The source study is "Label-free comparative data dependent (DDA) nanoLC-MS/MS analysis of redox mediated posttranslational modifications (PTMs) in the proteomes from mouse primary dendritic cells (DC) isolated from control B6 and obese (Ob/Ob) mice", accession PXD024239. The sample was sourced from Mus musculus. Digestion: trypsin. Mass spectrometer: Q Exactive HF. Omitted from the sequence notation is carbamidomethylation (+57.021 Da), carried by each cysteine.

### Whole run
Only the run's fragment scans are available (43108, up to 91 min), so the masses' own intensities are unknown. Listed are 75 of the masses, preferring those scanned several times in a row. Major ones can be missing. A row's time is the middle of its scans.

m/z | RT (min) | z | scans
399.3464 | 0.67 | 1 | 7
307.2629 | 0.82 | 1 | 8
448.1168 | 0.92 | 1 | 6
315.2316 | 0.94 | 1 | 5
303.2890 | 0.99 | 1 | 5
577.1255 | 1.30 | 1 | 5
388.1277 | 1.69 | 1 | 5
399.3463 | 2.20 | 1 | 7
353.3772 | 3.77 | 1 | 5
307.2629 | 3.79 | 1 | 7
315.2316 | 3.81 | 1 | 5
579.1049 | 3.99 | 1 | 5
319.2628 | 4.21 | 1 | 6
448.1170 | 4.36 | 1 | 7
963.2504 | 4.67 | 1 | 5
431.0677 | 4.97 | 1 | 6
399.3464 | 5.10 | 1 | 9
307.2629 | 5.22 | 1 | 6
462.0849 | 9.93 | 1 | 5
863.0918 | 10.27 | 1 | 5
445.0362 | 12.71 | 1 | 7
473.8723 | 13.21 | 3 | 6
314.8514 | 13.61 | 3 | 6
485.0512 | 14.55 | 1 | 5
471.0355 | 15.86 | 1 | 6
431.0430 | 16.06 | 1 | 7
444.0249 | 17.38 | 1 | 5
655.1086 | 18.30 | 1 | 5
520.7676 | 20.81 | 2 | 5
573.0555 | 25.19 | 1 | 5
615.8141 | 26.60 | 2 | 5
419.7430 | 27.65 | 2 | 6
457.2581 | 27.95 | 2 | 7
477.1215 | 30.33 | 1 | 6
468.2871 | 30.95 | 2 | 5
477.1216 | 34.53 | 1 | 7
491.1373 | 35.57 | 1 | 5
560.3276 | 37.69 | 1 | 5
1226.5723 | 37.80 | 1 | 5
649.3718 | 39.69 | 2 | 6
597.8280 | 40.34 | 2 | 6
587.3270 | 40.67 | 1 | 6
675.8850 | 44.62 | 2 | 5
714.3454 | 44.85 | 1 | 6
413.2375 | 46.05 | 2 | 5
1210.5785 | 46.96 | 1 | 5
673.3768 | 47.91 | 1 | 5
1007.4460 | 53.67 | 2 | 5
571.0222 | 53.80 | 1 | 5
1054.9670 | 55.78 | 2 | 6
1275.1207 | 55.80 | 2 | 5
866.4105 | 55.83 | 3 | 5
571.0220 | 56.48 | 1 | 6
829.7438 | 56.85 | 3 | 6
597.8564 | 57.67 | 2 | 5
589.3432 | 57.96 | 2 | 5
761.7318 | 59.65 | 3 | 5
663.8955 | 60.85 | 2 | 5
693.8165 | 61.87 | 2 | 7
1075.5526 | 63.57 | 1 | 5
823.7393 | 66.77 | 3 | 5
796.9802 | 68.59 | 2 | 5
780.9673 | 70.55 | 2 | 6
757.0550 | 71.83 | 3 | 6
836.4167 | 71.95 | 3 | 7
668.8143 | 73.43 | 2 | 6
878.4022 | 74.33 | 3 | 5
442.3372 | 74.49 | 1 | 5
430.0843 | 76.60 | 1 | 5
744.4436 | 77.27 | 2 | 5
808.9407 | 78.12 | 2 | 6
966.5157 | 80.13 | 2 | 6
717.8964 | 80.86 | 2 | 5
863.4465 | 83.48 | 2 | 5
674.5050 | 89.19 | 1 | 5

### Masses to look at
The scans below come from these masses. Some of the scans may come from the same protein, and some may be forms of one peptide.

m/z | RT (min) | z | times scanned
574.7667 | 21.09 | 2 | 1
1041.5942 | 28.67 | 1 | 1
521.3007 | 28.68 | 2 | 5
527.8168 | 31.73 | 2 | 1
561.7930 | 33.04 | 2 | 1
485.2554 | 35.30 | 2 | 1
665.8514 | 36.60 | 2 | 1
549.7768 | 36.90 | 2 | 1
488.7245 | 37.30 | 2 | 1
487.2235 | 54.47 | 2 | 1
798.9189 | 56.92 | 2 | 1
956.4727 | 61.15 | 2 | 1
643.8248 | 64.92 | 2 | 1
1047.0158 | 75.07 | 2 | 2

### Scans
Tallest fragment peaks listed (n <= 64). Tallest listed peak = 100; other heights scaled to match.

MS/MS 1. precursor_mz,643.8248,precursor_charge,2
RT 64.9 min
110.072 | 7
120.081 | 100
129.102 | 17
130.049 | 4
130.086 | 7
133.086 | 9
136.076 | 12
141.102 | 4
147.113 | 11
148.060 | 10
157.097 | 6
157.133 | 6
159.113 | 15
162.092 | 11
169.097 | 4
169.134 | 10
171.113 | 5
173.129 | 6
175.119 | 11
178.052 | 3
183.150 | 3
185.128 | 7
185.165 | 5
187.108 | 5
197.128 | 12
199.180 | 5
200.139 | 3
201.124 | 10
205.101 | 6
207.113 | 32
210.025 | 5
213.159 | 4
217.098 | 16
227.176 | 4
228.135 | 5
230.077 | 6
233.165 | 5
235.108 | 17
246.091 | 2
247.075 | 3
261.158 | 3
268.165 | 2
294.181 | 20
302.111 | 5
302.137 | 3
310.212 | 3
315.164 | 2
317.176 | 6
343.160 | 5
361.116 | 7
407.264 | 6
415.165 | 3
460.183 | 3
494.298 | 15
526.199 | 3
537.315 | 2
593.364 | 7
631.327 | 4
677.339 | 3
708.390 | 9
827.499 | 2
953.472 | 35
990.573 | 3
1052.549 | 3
Putative IDs:
* FSVGGMDVSLFK (secure)
Protein: UDP-glucose:glycoprotein glucosyltransferase 1 (Uggt1, Q6P5E4)
Fragment annotation: F immonium at 120.081, y1-18 at 129.102, y1-17 at 130.086, y1 at 147.113, int VG at 157.097, int SV-28 at 159.113, int SV-18 at 169.097, int SL-28 at 173.129, int SV at 187.108, int SL at 201.124, a2 at 207.113, b2-18 at 217.098, int LF-28 at 233.165, b2 at 235.108, int GGM at 246.091, int MD at 247.075, int LF at 261.158, y2 at 294.181, int DVS at 302.137, int GGMD at 361.116, y3 at 407.264, y4 at 494.298, y5 at 593.364, y6 at 708.390, y9 at 953.472, y10 at 1052.549

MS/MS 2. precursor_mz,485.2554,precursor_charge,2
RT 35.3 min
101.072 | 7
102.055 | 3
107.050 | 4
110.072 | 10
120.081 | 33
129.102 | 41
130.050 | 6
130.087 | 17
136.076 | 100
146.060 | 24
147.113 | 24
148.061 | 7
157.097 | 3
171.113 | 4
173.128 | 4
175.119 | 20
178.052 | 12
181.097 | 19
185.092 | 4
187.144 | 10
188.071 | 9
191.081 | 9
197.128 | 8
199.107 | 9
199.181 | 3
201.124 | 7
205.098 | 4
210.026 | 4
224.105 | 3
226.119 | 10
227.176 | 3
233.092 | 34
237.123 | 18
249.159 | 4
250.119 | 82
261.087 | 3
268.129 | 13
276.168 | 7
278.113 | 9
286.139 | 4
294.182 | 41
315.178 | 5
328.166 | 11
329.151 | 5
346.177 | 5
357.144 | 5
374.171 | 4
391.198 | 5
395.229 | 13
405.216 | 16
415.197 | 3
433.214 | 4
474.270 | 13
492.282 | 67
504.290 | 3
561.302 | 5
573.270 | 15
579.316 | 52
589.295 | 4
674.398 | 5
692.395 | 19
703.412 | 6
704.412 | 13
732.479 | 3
Putative IDs:
* NYLSPTFK (secure)
Protein: UDP-glucose:glycoprotein glucosyltransferase 1 (Uggt1, Q6P5E4)
Fragment annotation: F immonium at 120.081, y1-18 at 129.102, y1-17 at 130.087, Y immonium at 136.076, y1 at 147.113, int SP-28 at 157.097, int PT-28 at 171.113, int LS-28 at 173.128, int PT-18 at 181.097, int SP at 185.092, int PT at 199.107, int LS at 201.124, a2 at 250.119, b2-17 at 261.087, int SPT-18 at 268.129, y2-18 at 276.168, b2 at 278.113, int SPT at 286.139, y2 at 294.182, int PTF-18 at 328.166, int PTF at 346.177, b3-17 at 374.171, b3 at 391.198, y3 at 395.229, y4-18 at 474.270, y4 at 492.282, y5-18 at 561.302, y5 at 579.316, y6 at 692.395

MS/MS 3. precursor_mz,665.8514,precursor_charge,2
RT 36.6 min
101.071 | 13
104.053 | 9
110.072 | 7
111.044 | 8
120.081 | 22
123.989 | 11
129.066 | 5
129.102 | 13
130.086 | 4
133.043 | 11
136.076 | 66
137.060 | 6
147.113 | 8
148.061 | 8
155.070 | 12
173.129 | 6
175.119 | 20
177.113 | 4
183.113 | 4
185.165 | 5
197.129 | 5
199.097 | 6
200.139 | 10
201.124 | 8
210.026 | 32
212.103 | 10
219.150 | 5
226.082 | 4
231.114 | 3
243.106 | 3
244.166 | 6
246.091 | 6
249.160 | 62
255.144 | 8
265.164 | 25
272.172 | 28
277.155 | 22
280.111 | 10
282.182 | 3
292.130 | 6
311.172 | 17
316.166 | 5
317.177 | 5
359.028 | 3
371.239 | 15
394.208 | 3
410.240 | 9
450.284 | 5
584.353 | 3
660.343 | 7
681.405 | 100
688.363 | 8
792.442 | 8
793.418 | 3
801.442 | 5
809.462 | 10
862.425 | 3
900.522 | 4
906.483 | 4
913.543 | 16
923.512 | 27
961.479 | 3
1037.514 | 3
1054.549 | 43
Putative IDs:
* YIMNQPNVVPR (secure)
Protein: UDP-glucose:glycoprotein glucosyltransferase 1 (Uggt1, Q6P5E4)
Fragment annotation: Q immonium at 101.071, M immonium at 104.053, Y immonium at 136.076, y1 at 175.119, int VP at 197.129, int PN at 212.103, int MN at 246.091, a2 at 249.160, y2-17 at 255.144, y2 at 272.172, b2 at 277.155, int PNV at 311.172, y3 at 371.239, int PNVV at 410.240, y5 at 584.353, y6 at 681.405, y7-17 at 792.442, y7 at 809.462, y8-17 at 906.483, y8 at 923.512, y9-17 at 1037.514, y9 at 1054.549

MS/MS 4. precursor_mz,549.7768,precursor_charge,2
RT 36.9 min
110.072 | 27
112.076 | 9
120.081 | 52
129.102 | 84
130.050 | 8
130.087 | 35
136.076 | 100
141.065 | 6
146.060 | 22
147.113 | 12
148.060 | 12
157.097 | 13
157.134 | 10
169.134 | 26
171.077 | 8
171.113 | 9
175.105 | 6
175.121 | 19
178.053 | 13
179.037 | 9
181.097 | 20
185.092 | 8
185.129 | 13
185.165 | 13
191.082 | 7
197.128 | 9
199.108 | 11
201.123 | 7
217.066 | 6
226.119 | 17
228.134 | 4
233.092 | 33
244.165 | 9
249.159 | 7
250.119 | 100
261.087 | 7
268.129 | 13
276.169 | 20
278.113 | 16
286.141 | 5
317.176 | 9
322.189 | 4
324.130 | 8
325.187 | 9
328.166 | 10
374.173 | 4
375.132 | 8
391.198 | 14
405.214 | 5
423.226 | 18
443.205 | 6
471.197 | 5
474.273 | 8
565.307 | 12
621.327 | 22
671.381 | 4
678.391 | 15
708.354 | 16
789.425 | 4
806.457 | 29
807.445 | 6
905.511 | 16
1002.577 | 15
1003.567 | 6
Compared with scan 2, the neutral mass is about 129.04 Da heavier. Recurring here: scan 2's b2 and b3. Moved by the same mass: that scan's y2 to 423.226 (y3 here), y4 to 621.327 (y5 here), y5 to 708.354 (y6 here).
Putative IDs:
* NYLSPTFKE (favoured)
Protein: UDP-glucose:glycoprotein glucosyltransferase 1 (Uggt1, Q6P5E4), if the peptide is right
Fragment annotation: F immonium at 120.081, y1-18 at 130.050, Y immonium at 136.076, y1 at 148.060, a2 at 250.119, b2-17 at 261.087, int SPT-18 at 268.129, b2 at 278.113, int SPT at 286.141, b3-17 at 374.173, b3 at 391.198, y3-18 at 405.214, y3 at 423.226, int PTFK at 474.273, y5 at 621.327, y6 at 708.354

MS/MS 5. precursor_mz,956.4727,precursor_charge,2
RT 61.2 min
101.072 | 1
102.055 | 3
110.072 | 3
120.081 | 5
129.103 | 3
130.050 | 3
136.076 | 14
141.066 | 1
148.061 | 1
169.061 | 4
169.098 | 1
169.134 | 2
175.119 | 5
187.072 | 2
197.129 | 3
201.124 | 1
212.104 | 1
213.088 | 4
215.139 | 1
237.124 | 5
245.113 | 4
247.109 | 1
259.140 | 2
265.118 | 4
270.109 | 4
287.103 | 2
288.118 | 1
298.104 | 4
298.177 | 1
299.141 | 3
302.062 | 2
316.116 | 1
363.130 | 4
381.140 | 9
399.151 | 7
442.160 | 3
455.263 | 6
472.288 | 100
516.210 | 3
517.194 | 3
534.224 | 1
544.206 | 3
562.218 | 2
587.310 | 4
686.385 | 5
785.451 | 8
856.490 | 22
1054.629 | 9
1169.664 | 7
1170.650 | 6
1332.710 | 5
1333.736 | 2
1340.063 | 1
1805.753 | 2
Putative IDs:
* EGETYYDVVAVVDPVTR (secure)
Protein: UDP-glucose:glycoprotein glucosyltransferase 1 (Uggt1, Q6P5E4)
Fragment annotation: a1 at 102.055, Y immonium at 136.076, b2-18 at 169.061, int PV-28 at 169.134, y1 at 175.119, b2 at 187.072, int PV at 197.129, int VT at 201.124, int DP at 213.088, int TY-28 at 237.124, int TY-18 at 247.109, y2-17 at 259.140, int TY at 265.118, a3 at 288.118, b3-18 at 298.104, int PVT at 298.177, b3 at 316.116, b4-18 at 399.151, int YYD at 442.160, y4-17 at 455.263, y4 at 472.288, b5-18 at 562.218, y5 at 587.310, y6 at 686.385, y7 at 785.451, y8 at 856.490, y10 at 1054.629, y11 at 1169.664, y12 at 1332.710

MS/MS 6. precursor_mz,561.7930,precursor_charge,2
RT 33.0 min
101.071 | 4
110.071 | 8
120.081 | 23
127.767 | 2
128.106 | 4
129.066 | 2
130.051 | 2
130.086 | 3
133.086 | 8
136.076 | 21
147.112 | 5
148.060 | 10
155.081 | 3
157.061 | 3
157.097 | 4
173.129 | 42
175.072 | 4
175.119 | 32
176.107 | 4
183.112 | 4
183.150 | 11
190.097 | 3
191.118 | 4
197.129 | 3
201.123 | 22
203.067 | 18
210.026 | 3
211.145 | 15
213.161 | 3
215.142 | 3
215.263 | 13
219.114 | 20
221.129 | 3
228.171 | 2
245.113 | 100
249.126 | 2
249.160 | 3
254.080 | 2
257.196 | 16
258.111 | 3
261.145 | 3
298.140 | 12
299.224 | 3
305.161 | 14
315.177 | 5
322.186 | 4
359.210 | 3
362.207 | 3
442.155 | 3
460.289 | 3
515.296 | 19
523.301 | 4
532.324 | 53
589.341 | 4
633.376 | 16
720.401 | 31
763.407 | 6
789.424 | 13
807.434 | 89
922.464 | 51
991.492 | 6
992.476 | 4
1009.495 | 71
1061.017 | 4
Putative IDs:
* ISDSSTPIFR (secure)
Protein: UDP-glucose:glycoprotein glucosyltransferase 1 (Uggt1, Q6P5E4)
Fragment annotation: F immonium at 120.081, int SS-18 at 157.061, a2 at 173.129, int SS at 175.072, y1 at 175.119, b2-18 at 183.112, int PI-28 at 183.150, b2 at 201.123, int SD at 203.067, int PI at 211.145, b3-18 at 298.140, y2-17 at 305.161, y2 at 322.186, y4-17 at 515.296, y4 at 532.324, y5 at 633.376, y6 at 720.401, y7-18 at 789.424, y7 at 807.434, y8 at 922.464, y9-18 at 991.492, y9-17 at 992.476, y9 at 1009.495

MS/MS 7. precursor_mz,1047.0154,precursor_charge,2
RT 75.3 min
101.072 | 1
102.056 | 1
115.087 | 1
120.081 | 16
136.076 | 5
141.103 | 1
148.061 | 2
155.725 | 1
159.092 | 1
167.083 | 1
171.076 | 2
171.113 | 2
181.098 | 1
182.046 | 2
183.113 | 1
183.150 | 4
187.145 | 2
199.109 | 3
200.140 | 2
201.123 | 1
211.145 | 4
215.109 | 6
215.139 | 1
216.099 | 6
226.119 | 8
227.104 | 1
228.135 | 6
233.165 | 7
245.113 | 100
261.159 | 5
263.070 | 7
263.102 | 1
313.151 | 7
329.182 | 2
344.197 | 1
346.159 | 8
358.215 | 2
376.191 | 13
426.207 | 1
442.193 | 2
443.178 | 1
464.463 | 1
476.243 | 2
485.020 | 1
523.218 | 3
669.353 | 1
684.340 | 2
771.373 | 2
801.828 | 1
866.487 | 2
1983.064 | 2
Putative IDs:
* FLDM(ox)PQSPLFTLNLNTPE (probable)
Protein: UDP-glucose:glycoprotein glucosyltransferase 1 (Uggt1, Q6P5E4)
Fragment annotation: Q immonium at 101.072, E immonium at 102.056, F immonium at 120.081, y1 at 148.061, int TP-28 at 171.113, int TP-18 at 181.098, int PL-28 at 183.150, int TL-28 at 187.145, int TP at 199.109, int LN-28 at 200.140, int PL at 211.145, int TL at 215.139, int QS at 216.099, int PQ at 226.119, y2-18 at 227.104, int LN at 228.135, a2 at 233.165, y2 at 245.113, b2 at 261.159, int DM(ox) at 263.070, int PQS at 313.151, int TLN at 329.182, y3 at 346.159, b3 at 376.191, y4-18 at 442.193, y4-17 at 443.178, b4 at 523.218

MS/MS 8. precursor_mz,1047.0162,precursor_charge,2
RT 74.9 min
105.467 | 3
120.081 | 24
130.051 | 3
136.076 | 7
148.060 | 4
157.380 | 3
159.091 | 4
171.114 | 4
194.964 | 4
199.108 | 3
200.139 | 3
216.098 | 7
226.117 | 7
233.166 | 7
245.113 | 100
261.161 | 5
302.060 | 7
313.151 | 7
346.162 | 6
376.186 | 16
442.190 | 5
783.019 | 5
The same precursor as scan 7 and at about the same time. Recurring here: scan 7's b2, b3, y1, y2 and y3.
Putative IDs:
* FLDM(ox)PQSPLFTLNLNTPE (favoured)
Protein: UDP-glucose:glycoprotein glucosyltransferase 1 (Uggt1, Q6P5E4), if the peptide is right
Fragment annotation: F immonium at 120.081, y1-18 at 130.051, y1 at 148.060, int TP-28 at 171.114, int TP at 199.108, int QS at 216.098, int PQ at 226.117, a2 at 233.166, y2 at 245.113, b2 at 261.161, int PQS at 313.151, y3 at 346.162, b3 at 376.186, y4-18 at 442.190

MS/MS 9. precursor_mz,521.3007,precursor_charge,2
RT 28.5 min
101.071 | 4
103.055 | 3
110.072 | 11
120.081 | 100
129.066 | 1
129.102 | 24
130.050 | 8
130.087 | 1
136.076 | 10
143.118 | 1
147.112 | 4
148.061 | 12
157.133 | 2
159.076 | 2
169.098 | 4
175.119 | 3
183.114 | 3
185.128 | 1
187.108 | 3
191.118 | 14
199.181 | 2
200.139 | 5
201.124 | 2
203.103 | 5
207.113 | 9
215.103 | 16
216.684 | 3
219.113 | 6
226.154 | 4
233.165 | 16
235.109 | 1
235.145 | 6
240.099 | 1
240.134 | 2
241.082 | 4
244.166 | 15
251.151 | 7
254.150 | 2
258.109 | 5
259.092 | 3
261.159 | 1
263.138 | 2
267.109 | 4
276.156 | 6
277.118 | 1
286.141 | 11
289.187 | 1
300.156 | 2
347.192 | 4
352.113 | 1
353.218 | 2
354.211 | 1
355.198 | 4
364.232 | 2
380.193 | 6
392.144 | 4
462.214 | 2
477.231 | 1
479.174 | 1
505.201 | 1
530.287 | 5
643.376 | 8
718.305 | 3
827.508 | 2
Putative IDs:
* VDALLSAQPK (secure)
Protein: UDP-glucose:glycoprotein glucosyltransferase 1 (Uggt1, Q6P5E4)
Fragment annotation: Q immonium at 101.071, y1-18 at 129.102, y1-17 at 130.087, y1 at 147.112, a2 at 187.108, b2 at 215.103, y2-18 at 226.154, y2 at 244.166, b3 at 286.141, y3-18 at 354.211, y3-17 at 355.198, y5 at 530.287, y6 at 643.376, y8 at 827.508

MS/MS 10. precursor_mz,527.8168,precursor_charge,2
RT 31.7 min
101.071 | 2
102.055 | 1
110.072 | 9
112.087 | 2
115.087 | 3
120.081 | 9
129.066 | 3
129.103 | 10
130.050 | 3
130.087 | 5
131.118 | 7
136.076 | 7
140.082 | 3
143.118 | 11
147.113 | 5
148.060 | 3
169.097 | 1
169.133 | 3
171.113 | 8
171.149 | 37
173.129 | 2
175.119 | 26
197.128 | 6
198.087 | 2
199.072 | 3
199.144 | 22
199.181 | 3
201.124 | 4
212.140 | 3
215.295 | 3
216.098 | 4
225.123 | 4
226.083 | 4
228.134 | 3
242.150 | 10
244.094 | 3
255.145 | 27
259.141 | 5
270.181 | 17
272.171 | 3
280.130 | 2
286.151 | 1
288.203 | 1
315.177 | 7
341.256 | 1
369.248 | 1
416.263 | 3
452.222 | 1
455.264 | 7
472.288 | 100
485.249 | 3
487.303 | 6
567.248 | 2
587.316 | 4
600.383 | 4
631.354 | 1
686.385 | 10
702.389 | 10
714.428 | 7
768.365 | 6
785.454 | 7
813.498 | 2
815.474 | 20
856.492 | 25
Against scan 5, this peptide measures about 857.31 Da lighter. Recurring here: scan 5's y1, y4, y5, y6, y7 and y8.
Putative IDs:
* VVAVVDPVTR (secure)
Protein: UDP-glucose:glycoprotein glucosyltransferase 1 (Uggt1, Q6P5E4)
Fragment annotation: R-17 immonium at 112.087, int VA-28 at 143.118, int PV-28 at 169.133, int VA at 171.113, a2 at 171.149, int VT-28 at 173.129, y1 at 175.119, int PV at 197.128, b2 at 199.144, int VT at 201.124, y2-17 at 259.141, b3 at 270.181, a4 at 341.256, b4 at 369.248, y4-17 at 455.264, y4 at 472.288, y5 at 587.316, y6 at 686.385, y7 at 785.454, y8 at 856.492

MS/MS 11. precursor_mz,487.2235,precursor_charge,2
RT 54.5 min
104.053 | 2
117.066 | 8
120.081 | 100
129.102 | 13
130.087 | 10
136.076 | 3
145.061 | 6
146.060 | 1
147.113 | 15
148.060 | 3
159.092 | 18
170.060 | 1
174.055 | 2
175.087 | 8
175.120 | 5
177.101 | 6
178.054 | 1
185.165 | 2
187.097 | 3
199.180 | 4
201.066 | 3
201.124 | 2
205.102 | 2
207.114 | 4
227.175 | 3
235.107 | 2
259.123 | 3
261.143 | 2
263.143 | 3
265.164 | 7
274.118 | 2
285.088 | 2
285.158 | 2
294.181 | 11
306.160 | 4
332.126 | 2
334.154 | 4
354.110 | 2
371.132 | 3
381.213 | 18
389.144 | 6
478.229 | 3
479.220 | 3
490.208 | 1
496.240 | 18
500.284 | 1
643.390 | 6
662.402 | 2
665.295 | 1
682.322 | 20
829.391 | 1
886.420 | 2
Putative IDs:
* SGFWDSFK (secure)
Protein: UDP-glucose:glycoprotein glucosyltransferase 1 (Uggt1, Q6P5E4)
Fragment annotation: a2 at 117.066, F immonium at 120.081, y1-18 at 129.102, y1-17 at 130.087, b2 at 145.061, y1 at 147.113, W immonium at 159.092, int SF-28 at 207.114, int SF at 235.107, b3-18 at 274.118, y2 at 294.181, int FW-28 at 306.160, int FW at 334.154, y3 at 381.213, int WDS at 389.144, y4-18 at 478.229, y4 at 496.240, y5-17 at 665.295, y5 at 682.322, y6 at 829.391

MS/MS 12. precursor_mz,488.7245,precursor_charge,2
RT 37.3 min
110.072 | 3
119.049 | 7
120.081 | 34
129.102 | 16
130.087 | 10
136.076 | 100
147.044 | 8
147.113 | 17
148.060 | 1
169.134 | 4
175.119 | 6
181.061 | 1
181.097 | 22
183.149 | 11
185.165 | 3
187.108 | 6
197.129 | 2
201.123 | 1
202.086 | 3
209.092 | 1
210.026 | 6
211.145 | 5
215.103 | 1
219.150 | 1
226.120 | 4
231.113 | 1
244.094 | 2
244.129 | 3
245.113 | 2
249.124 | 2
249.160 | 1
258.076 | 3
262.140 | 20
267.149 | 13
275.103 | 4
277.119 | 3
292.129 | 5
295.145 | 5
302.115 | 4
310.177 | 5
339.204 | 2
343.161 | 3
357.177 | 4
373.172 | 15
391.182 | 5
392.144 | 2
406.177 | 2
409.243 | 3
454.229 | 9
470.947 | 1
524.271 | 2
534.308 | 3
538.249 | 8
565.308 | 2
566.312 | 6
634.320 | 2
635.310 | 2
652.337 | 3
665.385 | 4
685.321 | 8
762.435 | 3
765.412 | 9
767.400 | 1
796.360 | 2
Putative IDs:
* YQFFEDK (secure)
Protein: UDP-glucose:glycoprotein glucosyltransferase 1 (Uggt1, Q6P5E4)
Fragment annotation: F immonium at 120.081, y1-18 at 129.102, y1-17 at 130.087, Y immonium at 136.076, y1 at 147.113, y2-18 at 244.129, y2-17 at 245.113, int FE-28 at 249.124, y2 at 262.140, int FF-28 at 267.149, b2-17 at 275.103, int FE at 277.119, b2 at 292.129, int FF at 295.145, y5(2+) at 343.161, y3-18 at 373.172, y3 at 391.182, int FED at 392.144, y4 at 538.249, y5 at 685.321

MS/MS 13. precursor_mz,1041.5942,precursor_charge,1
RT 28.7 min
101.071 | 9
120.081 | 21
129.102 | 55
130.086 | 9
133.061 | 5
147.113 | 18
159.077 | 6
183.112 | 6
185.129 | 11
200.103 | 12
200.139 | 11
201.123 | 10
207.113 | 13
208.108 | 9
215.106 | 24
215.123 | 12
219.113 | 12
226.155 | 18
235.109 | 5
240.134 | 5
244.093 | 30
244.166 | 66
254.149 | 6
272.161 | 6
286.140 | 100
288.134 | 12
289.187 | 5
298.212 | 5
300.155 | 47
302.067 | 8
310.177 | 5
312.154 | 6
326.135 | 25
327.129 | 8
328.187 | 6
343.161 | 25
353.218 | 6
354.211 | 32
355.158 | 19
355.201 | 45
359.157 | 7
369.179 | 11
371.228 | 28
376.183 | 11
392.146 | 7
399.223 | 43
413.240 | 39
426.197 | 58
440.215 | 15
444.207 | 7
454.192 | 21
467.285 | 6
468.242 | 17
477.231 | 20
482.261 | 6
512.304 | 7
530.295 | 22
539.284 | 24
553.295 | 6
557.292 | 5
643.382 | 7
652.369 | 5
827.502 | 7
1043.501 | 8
Same neutral mass as scan 9, at another charge and at about the same time. Shared peaks include scan 9's b2, b3, y1, y2, y5, y6 and y8.
Putative IDs:
* VDALLSAQPK (secure)
Protein: UDP-glucose:glycoprotein glucosyltransferase 1 (Uggt1, Q6P5E4)
Fragment annotation: Q immonium at 101.071, y1-18 at 129.102, y1 at 147.113, b2 at 215.106, y2-18 at 226.155, y2 at 244.166, int LSA-18 at 254.149, int LSA at 272.161, b3 at 286.140, int ALL at 298.212, int DAL at 300.155, y3-18 at 354.211, a4 at 371.228, b4 at 399.223, int DALL at 413.240, b5 at 512.304, y5 at 530.295, y6 at 643.382, b7-18 at 652.369, y8 at 827.502

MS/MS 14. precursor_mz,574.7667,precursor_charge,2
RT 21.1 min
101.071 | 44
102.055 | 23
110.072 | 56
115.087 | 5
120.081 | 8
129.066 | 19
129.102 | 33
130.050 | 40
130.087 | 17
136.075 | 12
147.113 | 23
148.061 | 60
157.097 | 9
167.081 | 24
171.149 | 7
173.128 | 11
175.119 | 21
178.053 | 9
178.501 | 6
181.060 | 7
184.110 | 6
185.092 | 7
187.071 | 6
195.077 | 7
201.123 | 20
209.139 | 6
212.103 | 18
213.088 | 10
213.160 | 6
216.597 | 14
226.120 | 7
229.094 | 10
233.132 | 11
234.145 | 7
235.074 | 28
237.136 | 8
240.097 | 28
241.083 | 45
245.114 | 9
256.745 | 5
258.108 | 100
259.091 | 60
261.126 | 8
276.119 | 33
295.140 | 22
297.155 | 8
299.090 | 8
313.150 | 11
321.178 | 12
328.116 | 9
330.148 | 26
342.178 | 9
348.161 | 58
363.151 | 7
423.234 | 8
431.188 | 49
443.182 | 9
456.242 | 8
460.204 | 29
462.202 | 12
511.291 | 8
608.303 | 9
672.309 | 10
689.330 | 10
Putative IDs:
* ISM(ox)INNPSQE (secure)
Protein: UDP-glucose:glycoprotein glucosyltransferase 1 (Uggt1, Q6P5E4)
Fragment annotation: Q immonium at 101.071, E immonium at 102.055, y1-18 at 130.050, y1 at 148.061, a2 at 173.128, b2 at 201.123, y2-18 at 258.108, y2-17 at 259.091, y2 at 276.119, int PSQ-18 at 295.140, int PSQ at 313.150, b3-18 at 330.148, int INN at 342.178, b3 at 348.161, y3 at 363.151, y4-17 at 443.182, y4 at 460.204, int SM(ox)IN at 462.202, b5-64 at 511.291, b6-17 at 672.309, b6 at 689.330

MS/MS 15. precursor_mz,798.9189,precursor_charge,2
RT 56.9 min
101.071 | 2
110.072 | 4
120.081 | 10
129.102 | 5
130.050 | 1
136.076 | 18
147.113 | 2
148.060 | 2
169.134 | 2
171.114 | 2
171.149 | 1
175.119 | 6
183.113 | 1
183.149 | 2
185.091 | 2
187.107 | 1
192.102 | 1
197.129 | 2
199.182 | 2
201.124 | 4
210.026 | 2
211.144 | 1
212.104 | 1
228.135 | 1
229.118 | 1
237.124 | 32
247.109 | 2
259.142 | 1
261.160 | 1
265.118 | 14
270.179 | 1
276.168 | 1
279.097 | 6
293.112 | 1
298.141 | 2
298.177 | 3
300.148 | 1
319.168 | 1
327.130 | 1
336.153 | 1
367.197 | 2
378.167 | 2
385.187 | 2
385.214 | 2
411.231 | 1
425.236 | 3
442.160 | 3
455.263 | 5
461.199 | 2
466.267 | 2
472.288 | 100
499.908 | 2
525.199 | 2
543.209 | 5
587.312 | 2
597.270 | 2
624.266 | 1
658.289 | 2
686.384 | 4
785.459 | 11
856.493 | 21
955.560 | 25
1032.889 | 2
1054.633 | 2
Against scan 5, the neutral mass is about 315.11 Da lighter. Recurring here: that scan's y1, y4, y5, y6, y7, y8 and y10.
Putative IDs:
* TYYDVVAVVDPVTR (secure)
Protein: UDP-glucose:glycoprotein glucosyltransferase 1 (Uggt1, Q6P5E4)
Fragment annotation: Y immonium at 136.076, int PV-28 at 169.134, int VA at 171.114, y1 at 175.119, int VT-18 at 183.113, int PV at 197.129, int VT at 201.124, a2 at 237.124, b2-18 at 247.109, y2-17 at 259.142, b2 at 265.118, int VVA at 270.179, y2 at 276.168, int YD at 279.097, int PVT at 298.177, int YDV at 378.167, int YYD at 442.160, y4-17 at 455.263, y4 at 472.288, b4-18 at 525.199, b4 at 543.209, y5 at 587.312, b5-18 at 624.266, y6 at 686.384, y7 at 785.459, y8 at 856.493, y9 at 955.560, y10 at 1054.633

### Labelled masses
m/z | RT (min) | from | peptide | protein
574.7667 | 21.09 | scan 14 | ISM(ox)INNPSQE | Uggt1
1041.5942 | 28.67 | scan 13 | VDALLSAQPK | Uggt1
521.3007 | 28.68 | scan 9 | VDALLSAQPK | Uggt1
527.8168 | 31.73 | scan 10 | VVAVVDPVTR | Uggt1
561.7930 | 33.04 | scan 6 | ISDSSTPIFR | Uggt1
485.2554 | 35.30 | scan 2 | NYLSPTFK | Uggt1
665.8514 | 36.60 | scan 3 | YIMNQPNVVPR | Uggt1
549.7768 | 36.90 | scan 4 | NYLSPTFKE (uncertain) | Uggt1, if the peptide is right
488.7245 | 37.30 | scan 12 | YQFFEDK | Uggt1
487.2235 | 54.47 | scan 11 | SGFWDSFK | Uggt1
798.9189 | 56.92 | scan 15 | TYYDVVAVVDPVTR | Uggt1
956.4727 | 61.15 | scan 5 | EGETYYDVVAVVDPVTR | Uggt1
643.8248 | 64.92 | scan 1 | FSVGGMDVSLFK | Uggt1
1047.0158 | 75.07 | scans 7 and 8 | FLDM(ox)PQSPLFTLNLNTPE | Uggt1

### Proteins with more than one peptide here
- Scans 1, 2, 3, 5, 6, 7, 9, 10, 11, 12, 13, 14 and 15: 12 peptides of UDP-glucose:glycoprotein glucosyltransferase 1 (Uggt1, Q6P5E4). These scans cover residues 684-694, 793-812, 851-862, 950-959, 966-972, 982-998, 1061-1078, 1230-1237 and 1293-1300 of its 1551 residues. Scans 4 and 8 may belong here too.